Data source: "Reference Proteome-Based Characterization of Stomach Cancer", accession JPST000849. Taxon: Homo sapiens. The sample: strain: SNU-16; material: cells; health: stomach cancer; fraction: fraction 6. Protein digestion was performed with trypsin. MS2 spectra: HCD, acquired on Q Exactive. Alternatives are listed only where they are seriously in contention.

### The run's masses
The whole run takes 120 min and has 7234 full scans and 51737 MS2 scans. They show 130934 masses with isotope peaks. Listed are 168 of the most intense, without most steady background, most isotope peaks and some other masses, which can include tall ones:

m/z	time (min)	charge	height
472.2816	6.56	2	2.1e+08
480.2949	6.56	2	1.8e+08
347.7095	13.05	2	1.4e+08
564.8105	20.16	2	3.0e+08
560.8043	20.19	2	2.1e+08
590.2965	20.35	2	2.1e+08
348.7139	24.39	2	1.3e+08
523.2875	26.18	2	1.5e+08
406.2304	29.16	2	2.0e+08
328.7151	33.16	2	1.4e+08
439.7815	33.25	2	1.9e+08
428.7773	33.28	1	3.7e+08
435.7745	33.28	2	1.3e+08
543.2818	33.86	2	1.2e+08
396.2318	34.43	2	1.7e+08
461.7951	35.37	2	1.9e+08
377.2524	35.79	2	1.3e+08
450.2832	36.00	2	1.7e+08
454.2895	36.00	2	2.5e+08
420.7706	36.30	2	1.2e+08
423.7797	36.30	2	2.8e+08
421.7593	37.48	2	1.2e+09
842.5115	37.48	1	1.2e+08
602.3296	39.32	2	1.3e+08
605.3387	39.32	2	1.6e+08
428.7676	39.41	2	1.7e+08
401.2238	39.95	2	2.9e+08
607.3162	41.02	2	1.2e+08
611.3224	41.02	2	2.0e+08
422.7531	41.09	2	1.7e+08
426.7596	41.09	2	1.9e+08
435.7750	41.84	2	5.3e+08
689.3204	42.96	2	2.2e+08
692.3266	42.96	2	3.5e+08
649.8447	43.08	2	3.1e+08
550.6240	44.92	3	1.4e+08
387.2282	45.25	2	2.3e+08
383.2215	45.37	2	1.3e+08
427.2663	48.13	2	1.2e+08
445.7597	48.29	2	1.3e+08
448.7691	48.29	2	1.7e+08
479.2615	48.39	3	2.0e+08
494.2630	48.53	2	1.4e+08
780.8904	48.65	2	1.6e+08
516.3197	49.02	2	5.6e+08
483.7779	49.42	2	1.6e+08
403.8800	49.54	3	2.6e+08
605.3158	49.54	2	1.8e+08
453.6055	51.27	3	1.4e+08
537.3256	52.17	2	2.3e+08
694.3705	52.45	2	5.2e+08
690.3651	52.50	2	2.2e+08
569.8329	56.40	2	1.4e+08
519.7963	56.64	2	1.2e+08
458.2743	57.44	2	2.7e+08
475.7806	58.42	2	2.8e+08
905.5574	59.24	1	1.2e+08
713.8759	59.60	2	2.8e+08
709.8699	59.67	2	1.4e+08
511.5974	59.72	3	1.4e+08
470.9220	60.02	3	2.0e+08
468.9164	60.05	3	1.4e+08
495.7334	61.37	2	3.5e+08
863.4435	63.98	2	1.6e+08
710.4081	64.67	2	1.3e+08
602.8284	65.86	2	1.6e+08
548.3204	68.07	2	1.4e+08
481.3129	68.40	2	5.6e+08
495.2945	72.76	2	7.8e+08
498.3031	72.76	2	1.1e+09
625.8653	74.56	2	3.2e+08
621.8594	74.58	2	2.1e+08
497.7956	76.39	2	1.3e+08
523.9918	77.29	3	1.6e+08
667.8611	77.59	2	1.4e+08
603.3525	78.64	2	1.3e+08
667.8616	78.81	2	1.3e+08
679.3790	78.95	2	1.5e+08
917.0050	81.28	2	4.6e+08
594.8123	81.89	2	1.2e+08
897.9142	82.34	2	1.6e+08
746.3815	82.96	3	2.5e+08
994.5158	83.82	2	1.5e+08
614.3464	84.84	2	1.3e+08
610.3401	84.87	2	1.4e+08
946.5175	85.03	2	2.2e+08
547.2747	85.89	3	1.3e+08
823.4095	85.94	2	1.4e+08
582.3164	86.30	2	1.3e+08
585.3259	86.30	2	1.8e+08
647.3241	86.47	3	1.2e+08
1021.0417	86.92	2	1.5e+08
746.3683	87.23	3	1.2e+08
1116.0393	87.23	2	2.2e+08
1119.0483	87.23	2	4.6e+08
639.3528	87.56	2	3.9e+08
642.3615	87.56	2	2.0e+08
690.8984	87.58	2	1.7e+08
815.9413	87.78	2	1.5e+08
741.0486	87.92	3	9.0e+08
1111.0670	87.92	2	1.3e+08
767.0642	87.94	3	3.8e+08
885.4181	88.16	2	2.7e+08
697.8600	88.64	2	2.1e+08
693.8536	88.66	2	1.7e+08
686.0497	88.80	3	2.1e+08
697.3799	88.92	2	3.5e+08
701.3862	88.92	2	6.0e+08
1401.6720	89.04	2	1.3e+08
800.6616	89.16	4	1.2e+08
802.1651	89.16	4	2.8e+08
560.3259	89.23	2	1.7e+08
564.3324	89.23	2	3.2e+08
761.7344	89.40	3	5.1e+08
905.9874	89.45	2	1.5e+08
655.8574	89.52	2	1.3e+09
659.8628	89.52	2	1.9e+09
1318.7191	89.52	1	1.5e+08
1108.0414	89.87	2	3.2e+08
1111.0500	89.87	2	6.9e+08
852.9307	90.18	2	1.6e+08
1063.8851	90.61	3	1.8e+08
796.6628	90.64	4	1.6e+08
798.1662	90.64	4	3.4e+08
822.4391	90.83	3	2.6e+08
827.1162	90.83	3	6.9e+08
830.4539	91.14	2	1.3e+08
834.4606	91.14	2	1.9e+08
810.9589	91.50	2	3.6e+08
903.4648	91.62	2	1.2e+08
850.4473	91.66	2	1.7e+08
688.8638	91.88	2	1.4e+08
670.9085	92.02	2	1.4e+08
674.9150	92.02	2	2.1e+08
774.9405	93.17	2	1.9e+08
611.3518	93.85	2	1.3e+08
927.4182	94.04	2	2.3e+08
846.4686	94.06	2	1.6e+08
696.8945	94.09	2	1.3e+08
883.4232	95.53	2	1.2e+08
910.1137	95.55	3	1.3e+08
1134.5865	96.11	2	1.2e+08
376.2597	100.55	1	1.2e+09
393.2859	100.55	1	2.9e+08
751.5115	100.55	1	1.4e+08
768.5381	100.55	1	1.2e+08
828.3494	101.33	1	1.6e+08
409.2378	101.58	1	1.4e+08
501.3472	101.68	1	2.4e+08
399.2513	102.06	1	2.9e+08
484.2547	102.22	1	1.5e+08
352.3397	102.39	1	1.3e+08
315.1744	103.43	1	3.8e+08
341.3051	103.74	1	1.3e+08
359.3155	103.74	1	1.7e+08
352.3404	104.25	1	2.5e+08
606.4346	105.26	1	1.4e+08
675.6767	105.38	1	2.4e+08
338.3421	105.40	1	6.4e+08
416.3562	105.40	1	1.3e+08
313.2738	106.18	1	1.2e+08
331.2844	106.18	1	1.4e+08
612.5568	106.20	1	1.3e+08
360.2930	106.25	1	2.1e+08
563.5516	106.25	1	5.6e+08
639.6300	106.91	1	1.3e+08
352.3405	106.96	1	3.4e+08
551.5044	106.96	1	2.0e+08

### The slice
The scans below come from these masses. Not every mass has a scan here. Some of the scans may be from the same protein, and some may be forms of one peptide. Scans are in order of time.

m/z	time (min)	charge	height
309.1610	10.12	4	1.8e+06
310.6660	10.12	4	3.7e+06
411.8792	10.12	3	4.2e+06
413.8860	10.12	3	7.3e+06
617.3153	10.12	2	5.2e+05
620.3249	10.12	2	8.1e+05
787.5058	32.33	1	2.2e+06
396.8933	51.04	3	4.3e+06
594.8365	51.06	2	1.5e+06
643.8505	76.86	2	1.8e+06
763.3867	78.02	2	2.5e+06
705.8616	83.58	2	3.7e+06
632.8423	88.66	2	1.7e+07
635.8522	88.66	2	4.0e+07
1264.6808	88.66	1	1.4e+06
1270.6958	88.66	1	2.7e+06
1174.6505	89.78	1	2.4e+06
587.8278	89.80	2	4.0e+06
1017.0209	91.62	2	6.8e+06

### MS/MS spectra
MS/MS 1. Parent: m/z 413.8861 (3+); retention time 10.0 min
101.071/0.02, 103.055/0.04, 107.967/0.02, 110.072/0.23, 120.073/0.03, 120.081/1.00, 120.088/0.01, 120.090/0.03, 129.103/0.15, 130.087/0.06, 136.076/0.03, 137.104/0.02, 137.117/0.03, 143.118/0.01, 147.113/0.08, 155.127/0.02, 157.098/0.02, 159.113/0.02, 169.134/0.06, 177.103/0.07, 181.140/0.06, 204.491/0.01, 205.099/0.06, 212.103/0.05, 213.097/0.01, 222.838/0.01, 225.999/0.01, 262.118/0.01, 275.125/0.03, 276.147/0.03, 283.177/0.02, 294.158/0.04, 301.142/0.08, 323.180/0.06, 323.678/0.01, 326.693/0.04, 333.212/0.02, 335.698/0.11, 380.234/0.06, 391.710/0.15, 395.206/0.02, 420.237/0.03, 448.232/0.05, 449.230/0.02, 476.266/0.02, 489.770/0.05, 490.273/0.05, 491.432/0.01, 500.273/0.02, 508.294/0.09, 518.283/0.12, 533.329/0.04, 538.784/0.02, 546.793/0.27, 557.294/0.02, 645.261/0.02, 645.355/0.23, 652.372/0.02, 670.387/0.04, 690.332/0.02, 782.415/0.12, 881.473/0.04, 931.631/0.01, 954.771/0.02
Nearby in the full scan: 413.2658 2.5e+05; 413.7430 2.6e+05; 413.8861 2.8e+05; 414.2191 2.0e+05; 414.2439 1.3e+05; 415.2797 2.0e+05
Proposed peptide: FGGPVHHQAQR[+6.0201] - near certain
From: ELAV-like protein 1 (ELAVL1, Q15717)
What each peak is: {"120.081": "imm(F)", "546.793": "y(10)++", "110.072": "imm(H)", "645.355": "y(5)", "391.710": "y(6)++", "518.283": "y(9)++", "782.415": "y(6)", "508.294": "y(4)", "177.103": "a(2)", "323.180": "y(5)++", "205.099": "b(2)", "181.140": "y(1)", "380.234": "y(3)", "490.273": "y(8)++ isotope", "212.103": "int GGP", "489.770": "y(8)++", "881.473": "y(7)", "275.125": "int HH", "101.071": "imm(Q)", "262.118": "b(3)"}

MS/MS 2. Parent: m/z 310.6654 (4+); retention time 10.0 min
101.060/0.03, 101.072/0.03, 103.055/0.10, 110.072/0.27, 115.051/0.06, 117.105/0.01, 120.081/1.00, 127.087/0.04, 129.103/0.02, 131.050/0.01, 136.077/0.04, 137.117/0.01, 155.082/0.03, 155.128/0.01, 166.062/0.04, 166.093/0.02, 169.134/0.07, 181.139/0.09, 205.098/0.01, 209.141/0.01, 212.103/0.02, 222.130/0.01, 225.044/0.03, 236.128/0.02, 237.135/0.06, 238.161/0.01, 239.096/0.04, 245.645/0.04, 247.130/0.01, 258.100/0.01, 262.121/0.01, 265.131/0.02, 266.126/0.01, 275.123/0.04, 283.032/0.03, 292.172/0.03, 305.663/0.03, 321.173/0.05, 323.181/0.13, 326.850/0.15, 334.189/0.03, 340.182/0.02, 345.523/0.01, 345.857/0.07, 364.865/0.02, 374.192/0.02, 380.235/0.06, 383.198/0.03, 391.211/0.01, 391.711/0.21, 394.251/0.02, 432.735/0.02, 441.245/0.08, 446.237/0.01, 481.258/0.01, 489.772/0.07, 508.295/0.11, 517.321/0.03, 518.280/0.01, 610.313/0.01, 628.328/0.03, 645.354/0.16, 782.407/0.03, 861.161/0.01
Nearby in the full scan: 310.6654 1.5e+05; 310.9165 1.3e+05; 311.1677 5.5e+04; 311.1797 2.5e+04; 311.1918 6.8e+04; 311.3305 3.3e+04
Same neutral mass as scan 1, in a different charge state and at about the same time. Recurring here: scan 1's y(3), y(4), y(5), y(5)++, y(6), y(6)++, y(8)++ and y(9)++.
Proposed peptide: FGGPVHHQAQR[+6.0201] - very likely
From: ELAV-like protein 1 (ELAVL1, Q15717)
What each peak is: {"120.081": "imm(F)", "110.072": "imm(H)", "391.711": "y(6)++", "645.354": "y(5)", "326.850": "y(8)+++", "323.181": "y(5)++", "508.295": "y(4)", "181.139": "y(1)", "441.245": "y(7)++", "489.772": "y(8)++", "345.857": "y(9)+++", "115.051": "int GG", "380.235": "y(3)", "237.135": "int VH", "127.087": "int GP-CO", "275.123": "int HH", "383.198": "y(6)-NH3++", "155.082": "int GP", "334.189": "int PVH", "101.072": "imm(Q)", "628.328": "y(5)-NH3", "782.407": "y(6)", "292.172": "y(2)-NH3", "364.865": "y(10)+++", "212.103": "int GGP", "432.735": "y(7)-NH3++", "374.192": "int VHH", "391.211": "int GPVH", "481.258": "y(8)-NH3++", "205.098": "b(2)", "209.141": "int VH-CO", "518.280": "y(9)++", "262.121": "b(3)", "247.130": "int HH-CO", "266.126": "int HQ"}

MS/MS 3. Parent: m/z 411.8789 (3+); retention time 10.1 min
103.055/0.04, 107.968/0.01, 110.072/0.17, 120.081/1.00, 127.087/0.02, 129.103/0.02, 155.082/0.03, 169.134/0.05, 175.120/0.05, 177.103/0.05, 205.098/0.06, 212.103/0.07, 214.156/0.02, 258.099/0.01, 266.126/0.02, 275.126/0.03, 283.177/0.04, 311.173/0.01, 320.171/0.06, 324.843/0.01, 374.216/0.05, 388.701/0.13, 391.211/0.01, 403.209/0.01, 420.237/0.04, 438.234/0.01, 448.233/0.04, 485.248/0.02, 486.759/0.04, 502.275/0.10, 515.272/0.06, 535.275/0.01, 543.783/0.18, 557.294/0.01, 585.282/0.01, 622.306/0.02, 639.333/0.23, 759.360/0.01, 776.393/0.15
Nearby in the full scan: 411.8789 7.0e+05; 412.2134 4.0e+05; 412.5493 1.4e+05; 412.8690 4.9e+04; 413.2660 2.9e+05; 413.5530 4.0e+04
Compared with scan 2, the neutral mass is about 6.02 Da lighter. Shared peaks include scan 2's b(2). Shifted by that mass, divided by the ion's charge: scan 2's y(1) to 175.120, y(3) to 374.216, y(4) to 502.275, y(5) to 639.333, y(5)++ to 320.171.
Proposed peptide: FGGPVHHQAQR - near certain
From: ELAV-like protein 1 (ELAVL1, Q15717)
What each peak is: {"120.081": "imm(F)", "639.333": "y(5)", "543.783": "y(10)++", "110.072": "imm(H)", "776.393": "y(6)", "388.701": "y(6)++", "502.275": "y(4)", "212.103": "int GGP", "515.272": "y(9)++", "205.098": "b(2)", "320.171": "y(5)++", "175.120": "y(1)", "177.103": "a(2)", "374.216": "y(3)", "486.759": "y(8)++", "275.126": "int HH", "155.082": "int GP", "127.087": "int GP-CO", "485.248": "y(4)-NH3", "266.126": "int HQ", "622.306": "y(5)-NH3", "535.275": "y(10)-NH3++", "324.843": "y(8)+++", "438.234": "y(7)++", "391.211": "int GPVH", "311.173": "int GGPV", "759.360": "y(6)-NH3"}

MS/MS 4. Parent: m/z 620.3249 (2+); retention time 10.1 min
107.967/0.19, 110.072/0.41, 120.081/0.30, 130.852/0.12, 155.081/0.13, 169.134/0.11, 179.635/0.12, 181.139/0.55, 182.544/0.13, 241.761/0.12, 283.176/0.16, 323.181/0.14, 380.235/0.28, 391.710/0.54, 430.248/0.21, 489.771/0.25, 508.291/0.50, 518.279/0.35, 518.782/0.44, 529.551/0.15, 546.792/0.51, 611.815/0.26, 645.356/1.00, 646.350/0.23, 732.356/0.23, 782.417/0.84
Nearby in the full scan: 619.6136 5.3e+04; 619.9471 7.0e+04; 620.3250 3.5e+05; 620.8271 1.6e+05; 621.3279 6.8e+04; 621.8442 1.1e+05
The same neutral mass as scan 1, at another charge and at about the same time. The peaks in common include scan 1's y(4), y(5), y(5)++, y(6), y(6)++, y(8)++, y(9)++ and y(10)++.
Proposed peptide: FGGPVHHQAQR[+6.0201] - near certain
From: ELAV-like protein 1 (ELAVL1, Q15717)
What each peak is: {"645.356": "y(5)", "782.417": "y(6)", "181.139": "y(1)", "391.710": "y(6)++", "546.792": "y(10)++", "508.291": "y(4)", "518.782": "y(9)++ isotope", "110.072": "imm(H)", "518.279": "y(9)++", "120.081": "imm(F)", "380.235": "y(3)", "611.815": "prec-NH3++", "489.771": "y(8)++", "732.356": "b(7)", "323.181": "y(5)++", "155.081": "int GP"}

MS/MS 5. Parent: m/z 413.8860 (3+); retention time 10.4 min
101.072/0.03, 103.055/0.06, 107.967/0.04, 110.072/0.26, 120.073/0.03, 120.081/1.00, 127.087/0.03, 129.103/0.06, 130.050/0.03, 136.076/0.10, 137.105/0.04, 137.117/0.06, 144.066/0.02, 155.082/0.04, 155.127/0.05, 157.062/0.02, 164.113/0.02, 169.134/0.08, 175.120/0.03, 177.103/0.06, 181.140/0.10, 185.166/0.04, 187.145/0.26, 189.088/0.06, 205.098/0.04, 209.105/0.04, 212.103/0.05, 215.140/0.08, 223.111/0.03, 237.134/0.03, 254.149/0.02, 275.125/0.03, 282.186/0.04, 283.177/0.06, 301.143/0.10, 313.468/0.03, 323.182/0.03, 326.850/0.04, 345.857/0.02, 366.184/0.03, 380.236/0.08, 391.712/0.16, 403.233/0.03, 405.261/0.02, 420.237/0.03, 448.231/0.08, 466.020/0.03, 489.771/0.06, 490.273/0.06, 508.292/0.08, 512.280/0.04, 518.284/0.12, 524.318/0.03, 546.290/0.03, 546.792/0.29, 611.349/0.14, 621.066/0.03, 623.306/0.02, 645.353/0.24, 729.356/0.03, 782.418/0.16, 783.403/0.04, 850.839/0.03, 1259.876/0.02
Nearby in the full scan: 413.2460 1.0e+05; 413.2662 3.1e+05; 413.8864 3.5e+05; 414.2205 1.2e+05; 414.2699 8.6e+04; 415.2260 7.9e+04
The same precursor as scan 1 and at about the same time. The peaks in common include scan 1's y(4), y(5), y(5)++, y(6), y(6)++, y(8)++, y(9)++ and y(10)++.
Proposed peptide: FGGPVHHQAQR[+6.0201] - near certain
From: ELAV-like protein 1 (ELAVL1, Q15717)
What each peak is: {"120.081": "imm(F)", "546.792": "y(10)++", "110.072": "imm(H)", "645.353": "y(5)", "782.418": "y(6)", "391.712": "y(6)++", "518.284": "y(9)++", "181.140": "y(1)", "380.236": "y(3)", "508.292": "y(4)", "490.273": "y(8)++ isotope", "489.771": "y(8)++", "177.103": "a(2)", "212.103": "int GGP", "205.098": "b(2)", "155.082": "int GP", "326.850": "y(8)+++", "101.072": "imm(Q)", "275.125": "int HH", "237.134": "int VH", "323.182": "y(5)++", "127.087": "int GP-CO", "164.113": "y(1)-NH3", "345.857": "y(9)+++", "254.149": "int GPV"}

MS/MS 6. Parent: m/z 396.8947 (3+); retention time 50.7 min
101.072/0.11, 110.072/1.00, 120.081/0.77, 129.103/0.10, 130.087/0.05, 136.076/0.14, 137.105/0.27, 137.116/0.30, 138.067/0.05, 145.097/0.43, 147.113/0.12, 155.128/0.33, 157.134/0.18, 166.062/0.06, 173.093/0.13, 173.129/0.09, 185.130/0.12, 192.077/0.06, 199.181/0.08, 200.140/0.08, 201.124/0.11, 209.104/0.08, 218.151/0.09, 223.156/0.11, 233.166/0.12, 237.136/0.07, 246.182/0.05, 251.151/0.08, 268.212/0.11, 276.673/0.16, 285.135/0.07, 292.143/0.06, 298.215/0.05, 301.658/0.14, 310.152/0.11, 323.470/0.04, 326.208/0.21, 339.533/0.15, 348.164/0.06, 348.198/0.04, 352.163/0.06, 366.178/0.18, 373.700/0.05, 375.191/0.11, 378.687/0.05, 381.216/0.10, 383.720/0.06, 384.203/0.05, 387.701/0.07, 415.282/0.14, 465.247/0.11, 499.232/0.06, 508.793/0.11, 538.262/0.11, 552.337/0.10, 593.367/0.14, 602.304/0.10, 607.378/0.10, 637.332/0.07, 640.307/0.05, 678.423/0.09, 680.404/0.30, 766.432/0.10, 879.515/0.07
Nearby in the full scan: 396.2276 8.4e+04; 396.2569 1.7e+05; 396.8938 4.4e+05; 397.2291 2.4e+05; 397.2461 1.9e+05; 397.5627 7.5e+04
Proposed peptide: TAHIDVHFLK[+8.0142] - near certain
From: Integrin alpha-6 (ITGA6, P23229)
What each peak is: {"110.072": "imm(H)", "120.081": "imm(F)", "145.097": "a(2)", "155.128": "y(1)", "137.116": "y(1)-H2O", "326.208": "y(5)++", "366.178": "int HID", "276.673": "y(4)++", "339.533": "y(8)+++", "415.282": "y(3)", "173.093": "b(2)", "538.262": "b(5)", "310.152": "b(3)", "508.793": "y(8)++", "465.247": "int HIDV", "223.156": "int HI-CO", "268.212": "y(2)", "766.432": "y(6)", "552.337": "y(4)", "209.104": "int AH", "251.151": "int HI", "387.701": "b(7)++", "637.332": "b(6)", "285.135": "int HF", "879.515": "y(7)", "237.136": "int VH", "352.163": "int DVH", "499.232": "int DVHF", "383.720": "y(6)++", "292.143": "b(3)-H2O", "384.203": "int VHF", "378.687": "b(7)-H2O++"}

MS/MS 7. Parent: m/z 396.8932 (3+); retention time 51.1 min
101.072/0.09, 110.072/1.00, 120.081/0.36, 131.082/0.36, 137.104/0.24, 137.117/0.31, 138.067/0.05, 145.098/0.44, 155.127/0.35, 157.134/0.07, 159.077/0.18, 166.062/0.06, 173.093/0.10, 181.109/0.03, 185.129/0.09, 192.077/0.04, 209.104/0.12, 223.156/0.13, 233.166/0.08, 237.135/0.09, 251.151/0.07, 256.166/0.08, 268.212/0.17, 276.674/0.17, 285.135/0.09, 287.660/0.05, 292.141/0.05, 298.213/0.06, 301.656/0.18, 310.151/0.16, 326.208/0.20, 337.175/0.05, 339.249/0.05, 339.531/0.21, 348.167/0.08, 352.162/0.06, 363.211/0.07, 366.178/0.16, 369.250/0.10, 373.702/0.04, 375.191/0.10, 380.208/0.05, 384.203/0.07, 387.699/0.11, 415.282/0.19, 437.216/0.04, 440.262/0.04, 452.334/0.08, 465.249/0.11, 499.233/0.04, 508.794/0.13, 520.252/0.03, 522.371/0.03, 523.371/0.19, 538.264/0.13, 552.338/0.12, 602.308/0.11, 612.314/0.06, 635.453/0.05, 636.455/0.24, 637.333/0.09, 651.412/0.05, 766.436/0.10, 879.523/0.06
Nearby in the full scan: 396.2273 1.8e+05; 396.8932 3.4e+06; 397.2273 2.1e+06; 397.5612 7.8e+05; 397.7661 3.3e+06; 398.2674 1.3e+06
Same precursor as scan 6 and at about the same time. The peaks in common include that scan's y(3), y(4), y(4)++, y(5)++, y(6), y(7), y(8)++ and y(8)+++.
Proposed peptide: TAHIDVHFLK[+8.0142] - near certain
From: Integrin alpha-6 (ITGA6, P23229)
What each peak is: {"110.072": "imm(H)", "145.098": "a(2)", "120.081": "imm(F)", "155.127": "y(1)", "137.117": "y(1)-H2O", "339.531": "y(8)+++", "326.208": "y(5)++", "415.282": "y(3)", "268.212": "y(2)", "276.674": "y(4)++", "366.178": "int HID", "310.151": "b(3)", "223.156": "int HI-CO", "538.264": "b(5)", "508.794": "y(8)++", "209.104": "int AH", "552.338": "y(4)", "387.699": "b(7)++", "465.249": "int HIDV", "173.093": "b(2)", "766.436": "y(6)", "285.135": "int HF", "637.333": "b(6)", "237.135": "int VH", "251.151": "int HI", "384.203": "int VHF", "363.211": "y(9)+++", "879.523": "y(7)", "352.162": "int DVH", "651.412": "y(5)", "292.141": "b(3)-H2O", "437.216": "int AHID", "499.233": "int DVHF", "440.262": "y(7)++", "520.252": "b(5)-H2O", "181.109": "int AH-CO"}

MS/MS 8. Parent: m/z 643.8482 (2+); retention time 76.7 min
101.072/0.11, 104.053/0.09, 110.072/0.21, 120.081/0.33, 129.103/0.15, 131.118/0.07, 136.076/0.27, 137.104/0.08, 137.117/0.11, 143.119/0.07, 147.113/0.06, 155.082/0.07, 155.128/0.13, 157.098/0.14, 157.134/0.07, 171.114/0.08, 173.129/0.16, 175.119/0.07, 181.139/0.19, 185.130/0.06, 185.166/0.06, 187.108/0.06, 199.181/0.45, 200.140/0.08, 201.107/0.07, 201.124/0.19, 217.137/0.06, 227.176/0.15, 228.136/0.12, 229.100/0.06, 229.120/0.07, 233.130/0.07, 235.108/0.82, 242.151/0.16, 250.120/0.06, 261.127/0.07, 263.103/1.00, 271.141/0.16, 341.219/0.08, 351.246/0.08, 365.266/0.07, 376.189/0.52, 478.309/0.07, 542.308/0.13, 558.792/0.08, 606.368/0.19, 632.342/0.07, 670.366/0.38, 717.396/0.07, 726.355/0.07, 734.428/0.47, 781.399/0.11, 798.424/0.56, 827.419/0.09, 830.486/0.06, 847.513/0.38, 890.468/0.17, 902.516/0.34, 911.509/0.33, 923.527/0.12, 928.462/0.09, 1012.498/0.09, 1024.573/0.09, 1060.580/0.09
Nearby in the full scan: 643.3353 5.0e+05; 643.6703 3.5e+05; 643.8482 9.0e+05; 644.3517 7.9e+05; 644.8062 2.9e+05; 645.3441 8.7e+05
Proposed peptide: DFLLQQTM[+15.9949]LR[+6.0201] - near certain
From: Lactoylglutathione lyase (GLO1, Q04760)
What each peak is: {"263.103": "b(2)", "235.108": "a(2)", "798.424": "y(6)", "376.189": "b(3)", "734.428": "y(6)-CH4SO", "199.181": "int LL-CO", "847.513": "y(7)-CH4SO", "670.366": "y(5)", "120.081": "imm(F)", "911.509": "y(7)", "181.139": "y(1)", "606.368": "y(5)-CH4SO", "242.151": "int LQ", "227.176": "int LL", "542.308": "y(4)", "101.072": "imm(Q)", "781.399": "y(6)-NH3", "104.053": "imm(M)", "478.309": "y(4)-CH4SO", "261.127": "int M[+15.9949]L"}

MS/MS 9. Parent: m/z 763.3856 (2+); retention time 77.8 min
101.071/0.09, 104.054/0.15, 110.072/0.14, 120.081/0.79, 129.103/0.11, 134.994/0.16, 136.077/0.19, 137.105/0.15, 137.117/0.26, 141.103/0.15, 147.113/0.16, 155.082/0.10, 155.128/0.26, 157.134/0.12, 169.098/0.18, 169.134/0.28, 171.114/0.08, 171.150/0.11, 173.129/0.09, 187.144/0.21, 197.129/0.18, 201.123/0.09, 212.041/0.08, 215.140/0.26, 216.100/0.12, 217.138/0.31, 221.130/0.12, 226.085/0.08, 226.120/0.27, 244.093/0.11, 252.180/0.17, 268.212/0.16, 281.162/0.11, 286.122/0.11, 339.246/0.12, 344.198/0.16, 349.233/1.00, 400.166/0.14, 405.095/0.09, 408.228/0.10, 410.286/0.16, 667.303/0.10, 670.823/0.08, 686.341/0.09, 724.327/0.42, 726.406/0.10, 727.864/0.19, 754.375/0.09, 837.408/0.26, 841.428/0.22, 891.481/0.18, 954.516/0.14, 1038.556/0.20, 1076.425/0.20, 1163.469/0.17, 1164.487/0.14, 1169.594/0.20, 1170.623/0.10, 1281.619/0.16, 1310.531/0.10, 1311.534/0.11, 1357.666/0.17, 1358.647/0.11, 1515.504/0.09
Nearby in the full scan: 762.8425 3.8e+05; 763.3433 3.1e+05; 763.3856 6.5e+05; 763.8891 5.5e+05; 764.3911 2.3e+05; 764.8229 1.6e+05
Proposed peptide: APGMNTIDQGMAALK[+8.0142] - near certain
From: YTH domain-containing family protein 2 (YTHDF2, Q9Y5A9)
What each peak is: {"226.120": "b(3)", "155.128": "y(1)", "137.117": "y(1)-H2O", "841.428": "y(8)", "1169.594": "y(11)", "1038.556": "y(10)-NH3", "727.864": "y(14)++", "169.098": "b(2)", "1357.666": "y(13)", "410.286": "y(4)", "268.212": "y(2)", "141.103": "a(2)", "104.054": "imm(M)", "400.166": "int PGMN", "954.516": "y(9)", "339.246": "y(3)", "286.122": "int PGM", "726.406": "y(7)", "101.071": "imm(Q)", "754.375": "prec-H2O++", "670.823": "y(13)-NH3++"}

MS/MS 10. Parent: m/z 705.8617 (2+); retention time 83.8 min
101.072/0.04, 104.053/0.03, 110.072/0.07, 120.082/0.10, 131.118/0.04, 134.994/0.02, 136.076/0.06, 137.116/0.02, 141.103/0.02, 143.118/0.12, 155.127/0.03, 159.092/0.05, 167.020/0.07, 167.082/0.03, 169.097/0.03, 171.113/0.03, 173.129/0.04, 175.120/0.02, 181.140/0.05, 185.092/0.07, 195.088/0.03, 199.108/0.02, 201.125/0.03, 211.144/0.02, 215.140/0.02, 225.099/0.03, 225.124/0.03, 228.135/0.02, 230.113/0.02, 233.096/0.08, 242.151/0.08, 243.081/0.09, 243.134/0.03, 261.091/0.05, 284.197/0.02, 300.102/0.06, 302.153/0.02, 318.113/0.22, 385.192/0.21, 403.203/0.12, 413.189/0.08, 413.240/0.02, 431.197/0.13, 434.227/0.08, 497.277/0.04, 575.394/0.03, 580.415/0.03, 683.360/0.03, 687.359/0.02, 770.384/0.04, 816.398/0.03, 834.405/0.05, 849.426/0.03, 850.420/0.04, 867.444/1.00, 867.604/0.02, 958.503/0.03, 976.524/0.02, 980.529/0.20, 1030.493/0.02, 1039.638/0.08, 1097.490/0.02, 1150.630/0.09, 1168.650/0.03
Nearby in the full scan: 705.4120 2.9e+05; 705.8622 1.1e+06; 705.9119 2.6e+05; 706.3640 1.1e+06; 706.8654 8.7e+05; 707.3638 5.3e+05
Proposed peptide: EMGIIPSWGGTTR[+6.0201] - near certain
From: Ethylmalonyl-CoA decarboxylase (ECHDC1, Q9NTX5)
What each peak is: {"867.444": "y(8)", "318.113": "b(3)", "980.529": "y(9)", "431.197": "b(4)", "403.203": "a(4)", "143.118": "int GI-CO", "243.081": "b(2)-H2O", "1150.630": "y(11)", "233.096": "a(2)", "413.189": "b(4)-H2O", "434.227": "y(8)++", "185.092": "int PS", "300.102": "b(3)-H2O", "261.091": "b(2)", "159.092": "imm(W)", "181.140": "y(1)", "770.384": "y(7)", "497.277": "y(5)", "850.420": "y(8)-NH3", "167.082": "int PS-H2O", "849.426": "y(8)-H2O", "104.053": "imm(M)", "171.113": "int GI", "683.360": "y(6)", "302.153": "int MGI", "211.144": "int IP", "284.197": "int GII"}

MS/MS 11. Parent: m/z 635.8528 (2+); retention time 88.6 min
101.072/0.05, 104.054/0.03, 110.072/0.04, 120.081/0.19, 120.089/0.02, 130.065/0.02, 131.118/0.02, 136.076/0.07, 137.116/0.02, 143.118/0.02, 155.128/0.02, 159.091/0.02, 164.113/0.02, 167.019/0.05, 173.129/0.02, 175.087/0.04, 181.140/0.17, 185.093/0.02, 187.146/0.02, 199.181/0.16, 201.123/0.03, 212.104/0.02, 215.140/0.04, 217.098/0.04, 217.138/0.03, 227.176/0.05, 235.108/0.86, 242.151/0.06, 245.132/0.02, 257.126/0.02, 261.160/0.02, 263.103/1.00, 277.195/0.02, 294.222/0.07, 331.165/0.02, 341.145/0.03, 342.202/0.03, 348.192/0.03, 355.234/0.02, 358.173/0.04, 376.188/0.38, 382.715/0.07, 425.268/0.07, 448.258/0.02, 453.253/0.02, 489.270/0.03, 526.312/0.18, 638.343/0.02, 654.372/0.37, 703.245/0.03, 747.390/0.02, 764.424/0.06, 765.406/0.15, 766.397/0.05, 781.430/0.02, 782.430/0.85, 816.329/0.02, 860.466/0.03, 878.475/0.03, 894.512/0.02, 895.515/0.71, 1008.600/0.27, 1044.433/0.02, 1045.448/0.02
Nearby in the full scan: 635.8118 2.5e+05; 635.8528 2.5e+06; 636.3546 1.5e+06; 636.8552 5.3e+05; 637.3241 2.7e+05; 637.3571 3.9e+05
Against scan 8, the neutral mass is about 15.99 Da lighter. The peaks in common include that scan's b(2), b(3) and y(1). Shifted by that mass: scan 8's y(4) to 526.312, y(5) to 654.372, y(6) to 782.430, y(7) to 895.515.
Proposed peptide: DFLLQQTMLR[+6.0201] - near certain
From: Lactoylglutathione lyase (GLO1, Q04760)
What each peak is: {"263.103": "b(2)", "235.108": "a(2)", "782.430": "y(6)", "895.515": "y(7)", "376.188": "b(3)", "654.372": "y(5)", "1008.600": "y(8)", "120.081": "imm(F)", "526.312": "y(4)", "181.140": "y(1)", "199.181": "int LL-CO", "765.406": "y(6)-NH3", "425.268": "y(3)", "382.715": "y(6)-H2O++", "294.222": "y(2)", "764.424": "y(6)-H2O", "242.151": "int LQ", "227.176": "int LL", "101.072": "imm(Q)", "358.173": "b(3)-H2O", "217.138": "int ML-CO", "104.054": "imm(M)", "489.270": "b(4)", "348.192": "a(3)", "257.126": "int QQ", "355.234": "int LLQ", "261.160": "int FL", "164.113": "y(1)-NH3", "245.132": "int ML", "277.195": "y(2)-NH3", "448.258": "y(7)++"}

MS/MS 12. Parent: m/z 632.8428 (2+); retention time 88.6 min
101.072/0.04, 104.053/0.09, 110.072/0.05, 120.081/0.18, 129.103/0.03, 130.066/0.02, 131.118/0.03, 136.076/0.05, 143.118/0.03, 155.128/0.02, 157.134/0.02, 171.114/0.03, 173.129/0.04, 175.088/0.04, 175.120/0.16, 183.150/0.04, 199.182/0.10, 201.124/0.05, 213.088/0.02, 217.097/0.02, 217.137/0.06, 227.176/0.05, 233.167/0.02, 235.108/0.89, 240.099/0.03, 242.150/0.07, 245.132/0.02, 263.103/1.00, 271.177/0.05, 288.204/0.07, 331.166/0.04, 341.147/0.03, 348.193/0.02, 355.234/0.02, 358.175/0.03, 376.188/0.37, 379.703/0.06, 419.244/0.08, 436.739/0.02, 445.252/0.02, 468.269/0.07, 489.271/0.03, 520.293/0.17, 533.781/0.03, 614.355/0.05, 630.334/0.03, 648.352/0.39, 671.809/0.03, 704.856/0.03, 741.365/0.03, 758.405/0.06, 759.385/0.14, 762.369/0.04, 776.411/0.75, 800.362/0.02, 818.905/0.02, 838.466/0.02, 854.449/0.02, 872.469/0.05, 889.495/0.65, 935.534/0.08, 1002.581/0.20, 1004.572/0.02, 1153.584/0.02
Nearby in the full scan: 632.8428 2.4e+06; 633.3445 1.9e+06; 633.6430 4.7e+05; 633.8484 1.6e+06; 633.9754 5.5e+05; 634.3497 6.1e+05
Compared with scan 11, the neutral mass is about 6.02 Da lighter. The peaks in common include scan 11's b(2), b(3) and b(4). Shifted by that mass: scan 11's y(1) to 175.120, y(2) to 288.204, y(3) to 419.244, y(4) to 520.293, y(5) to 648.352.
Proposed peptide: DFLLQQTMLR - near certain
From: Lactoylglutathione lyase (GLO1, Q04760)
What each peak is: {"263.103": "b(2)", "235.108": "a(2)", "776.411": "y(6)", "889.495": "y(7)", "648.352": "y(5)", "376.188": "b(3)", "1002.581": "y(8)", "120.081": "imm(F)", "520.293": "y(4)", "175.120": "y(1)", "759.385": "y(6)-NH3", "199.182": "int LL-CO", "104.053": "imm(M)", "419.244": "y(3)", "242.150": "int LQ", "288.204": "y(2)", "379.703": "y(6)-H2O++", "758.405": "y(6)-H2O", "217.137": "int ML-CO", "227.176": "int LL", "872.469": "y(7)-NH3", "271.177": "y(2)-NH3", "101.072": "imm(Q)", "358.175": "b(3)-H2O", "489.271": "b(4)", "355.234": "int LLQ", "445.252": "y(7)++", "245.132": "int ML", "436.739": "y(7)-NH3++", "348.193": "a(3)"}

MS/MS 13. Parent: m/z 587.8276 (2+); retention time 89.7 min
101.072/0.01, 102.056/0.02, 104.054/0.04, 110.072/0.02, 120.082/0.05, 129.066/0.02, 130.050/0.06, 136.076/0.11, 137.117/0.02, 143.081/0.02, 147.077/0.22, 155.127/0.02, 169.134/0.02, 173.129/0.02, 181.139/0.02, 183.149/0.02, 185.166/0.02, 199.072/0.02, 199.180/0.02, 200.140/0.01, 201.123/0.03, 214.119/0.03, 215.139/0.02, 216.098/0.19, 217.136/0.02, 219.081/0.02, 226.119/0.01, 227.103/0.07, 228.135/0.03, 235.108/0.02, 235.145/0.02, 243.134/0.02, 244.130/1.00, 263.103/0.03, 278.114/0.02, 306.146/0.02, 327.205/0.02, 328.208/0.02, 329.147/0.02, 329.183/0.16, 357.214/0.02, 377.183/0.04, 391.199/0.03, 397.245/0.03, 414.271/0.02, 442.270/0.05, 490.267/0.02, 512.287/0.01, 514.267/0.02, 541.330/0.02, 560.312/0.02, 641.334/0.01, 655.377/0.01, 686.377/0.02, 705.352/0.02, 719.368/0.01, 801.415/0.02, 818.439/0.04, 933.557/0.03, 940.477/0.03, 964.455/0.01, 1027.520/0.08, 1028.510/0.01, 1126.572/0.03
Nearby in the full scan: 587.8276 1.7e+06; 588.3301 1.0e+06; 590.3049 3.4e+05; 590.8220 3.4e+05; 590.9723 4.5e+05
Proposed peptide: TNLIVNYLPQ - near certain
From: ELAV-like protein 1 (ELAVL1, Q15717) (or a close relative)
What each peak is: {"244.130": "y(2)", "147.077": "y(1)", "216.098": "b(2)", "329.183": "b(3)", "136.076": "imm(Y)", "227.103": "y(2)-NH3", "130.050": "y(1)-NH3", "442.270": "b(4)", "377.183": "int VNY", "818.439": "b(7)", "214.119": "int VN", "228.135": "int NL", "391.199": "int NYL", "278.114": "int NY", "801.415": "b(7)-NH3", "490.267": "int IVNY", "129.066": "y(1)-H2O", "414.271": "a(4)", "541.330": "b(5)", "199.072": "b(2)-NH3", "357.214": "y(3)", "327.205": "int IVN", "655.377": "b(6)", "101.072": "imm(Q)", "226.119": "y(2)-H2O", "200.140": "int NL-CO"}

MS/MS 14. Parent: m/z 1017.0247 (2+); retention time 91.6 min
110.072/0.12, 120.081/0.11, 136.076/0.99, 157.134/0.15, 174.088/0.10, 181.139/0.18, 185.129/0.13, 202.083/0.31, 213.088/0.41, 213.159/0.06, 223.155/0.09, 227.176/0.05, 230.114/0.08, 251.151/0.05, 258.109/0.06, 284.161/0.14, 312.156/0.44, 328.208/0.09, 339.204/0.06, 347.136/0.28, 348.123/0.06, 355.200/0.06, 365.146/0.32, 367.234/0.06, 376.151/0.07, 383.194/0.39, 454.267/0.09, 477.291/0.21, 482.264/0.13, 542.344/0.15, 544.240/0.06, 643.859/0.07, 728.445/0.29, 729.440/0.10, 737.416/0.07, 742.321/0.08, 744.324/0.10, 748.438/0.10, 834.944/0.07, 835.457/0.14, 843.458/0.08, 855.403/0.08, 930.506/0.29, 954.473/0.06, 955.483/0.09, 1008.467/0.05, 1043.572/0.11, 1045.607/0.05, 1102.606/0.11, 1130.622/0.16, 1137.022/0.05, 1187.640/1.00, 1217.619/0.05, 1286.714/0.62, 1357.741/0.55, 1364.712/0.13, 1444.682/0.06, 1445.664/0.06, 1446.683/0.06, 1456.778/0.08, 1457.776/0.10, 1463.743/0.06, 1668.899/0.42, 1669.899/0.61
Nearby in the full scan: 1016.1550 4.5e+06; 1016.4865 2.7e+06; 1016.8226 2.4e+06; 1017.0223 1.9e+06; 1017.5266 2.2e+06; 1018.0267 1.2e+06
Proposed peptide: NSYPDVAVGSLSDSVTIFR[+6.0201] - near certain
From: Integrin alpha-6 (ITGA6, P23229)
What each peak is: {"1187.640": "y(11)", "136.076": "imm(Y)", "1286.714": "y(12)", "1669.899": "y(16) isotope", "1357.741": "y(13)", "312.156": "int PDV", "1668.899": "y(16)", "213.088": "int PD", "383.194": "int PDVA", "365.146": "b(3)", "202.083": "b(2)", "930.506": "y(8)", "728.445": "y(6)", "347.136": "b(3)-H2O", "181.139": "y(1)", "1130.622": "y(10)", "542.344": "y(4)", "482.264": "int PDVAV", "1043.572": "y(9)", "120.081": "imm(F)", "174.088": "a(2)", "328.208": "y(2)", "843.458": "y(7)", "376.151": "int YPD", "834.944": "y(16)++", "643.859": "y(12)++", "348.123": "b(3)-NH3"}

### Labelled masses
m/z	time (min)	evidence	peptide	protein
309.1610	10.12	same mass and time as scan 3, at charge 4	FGGPVHHQAQR	ELAVL1
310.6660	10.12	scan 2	FGGPVHHQAQR[+6.0201]	ELAVL1
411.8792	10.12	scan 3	FGGPVHHQAQR	ELAVL1
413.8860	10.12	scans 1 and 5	FGGPVHHQAQR[+6.0201]	ELAVL1
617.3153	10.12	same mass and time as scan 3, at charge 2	FGGPVHHQAQR	ELAVL1
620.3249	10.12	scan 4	FGGPVHHQAQR[+6.0201]	ELAVL1
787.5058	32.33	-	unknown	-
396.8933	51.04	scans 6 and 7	TAHIDVHFLK[+8.0142]	ITGA6
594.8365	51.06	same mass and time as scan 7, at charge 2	TAHIDVHFLK[+8.0142]	ITGA6
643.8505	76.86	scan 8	DFLLQQTM[+15.9949]LR[+6.0201]	GLO1
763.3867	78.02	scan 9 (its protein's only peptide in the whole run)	APGMNTIDQGMAALK[+8.0142]	YTHDF2 (rests on one peptide)
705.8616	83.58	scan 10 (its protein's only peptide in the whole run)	EMGIIPSWGGTTR[+6.0201]	ECHDC1 (rests on one peptide)
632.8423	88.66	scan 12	DFLLQQTMLR	GLO1
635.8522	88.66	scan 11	DFLLQQTMLR[+6.0201]	GLO1
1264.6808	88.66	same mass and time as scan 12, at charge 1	DFLLQQTMLR	GLO1
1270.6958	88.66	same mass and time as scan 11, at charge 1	DFLLQQTMLR[+6.0201]	GLO1
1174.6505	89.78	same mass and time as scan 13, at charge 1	TNLIVNYLPQ	ELAVL1 (or a close relative)
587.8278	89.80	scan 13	TNLIVNYLPQ	ELAVL1 (or a close relative)
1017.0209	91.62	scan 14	NSYPDVAVGSLSDSVTIFR[+6.0201]	ITGA6

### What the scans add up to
- Scans 1, 2, 3, 4, 5 and 13: 2 peptides of ELAV-like protein 1 (ELAVL1, Q15717). These scans cover residues 20-29 and 207-217 of its 326 residues. 1 of the peptides could also come from a close relative.
- Scans 6, 7 and 14: 2 peptides of Integrin alpha-6 (ITGA6, P23229). These scans cover residues 484-502 and 653-662 of its 1130 residues.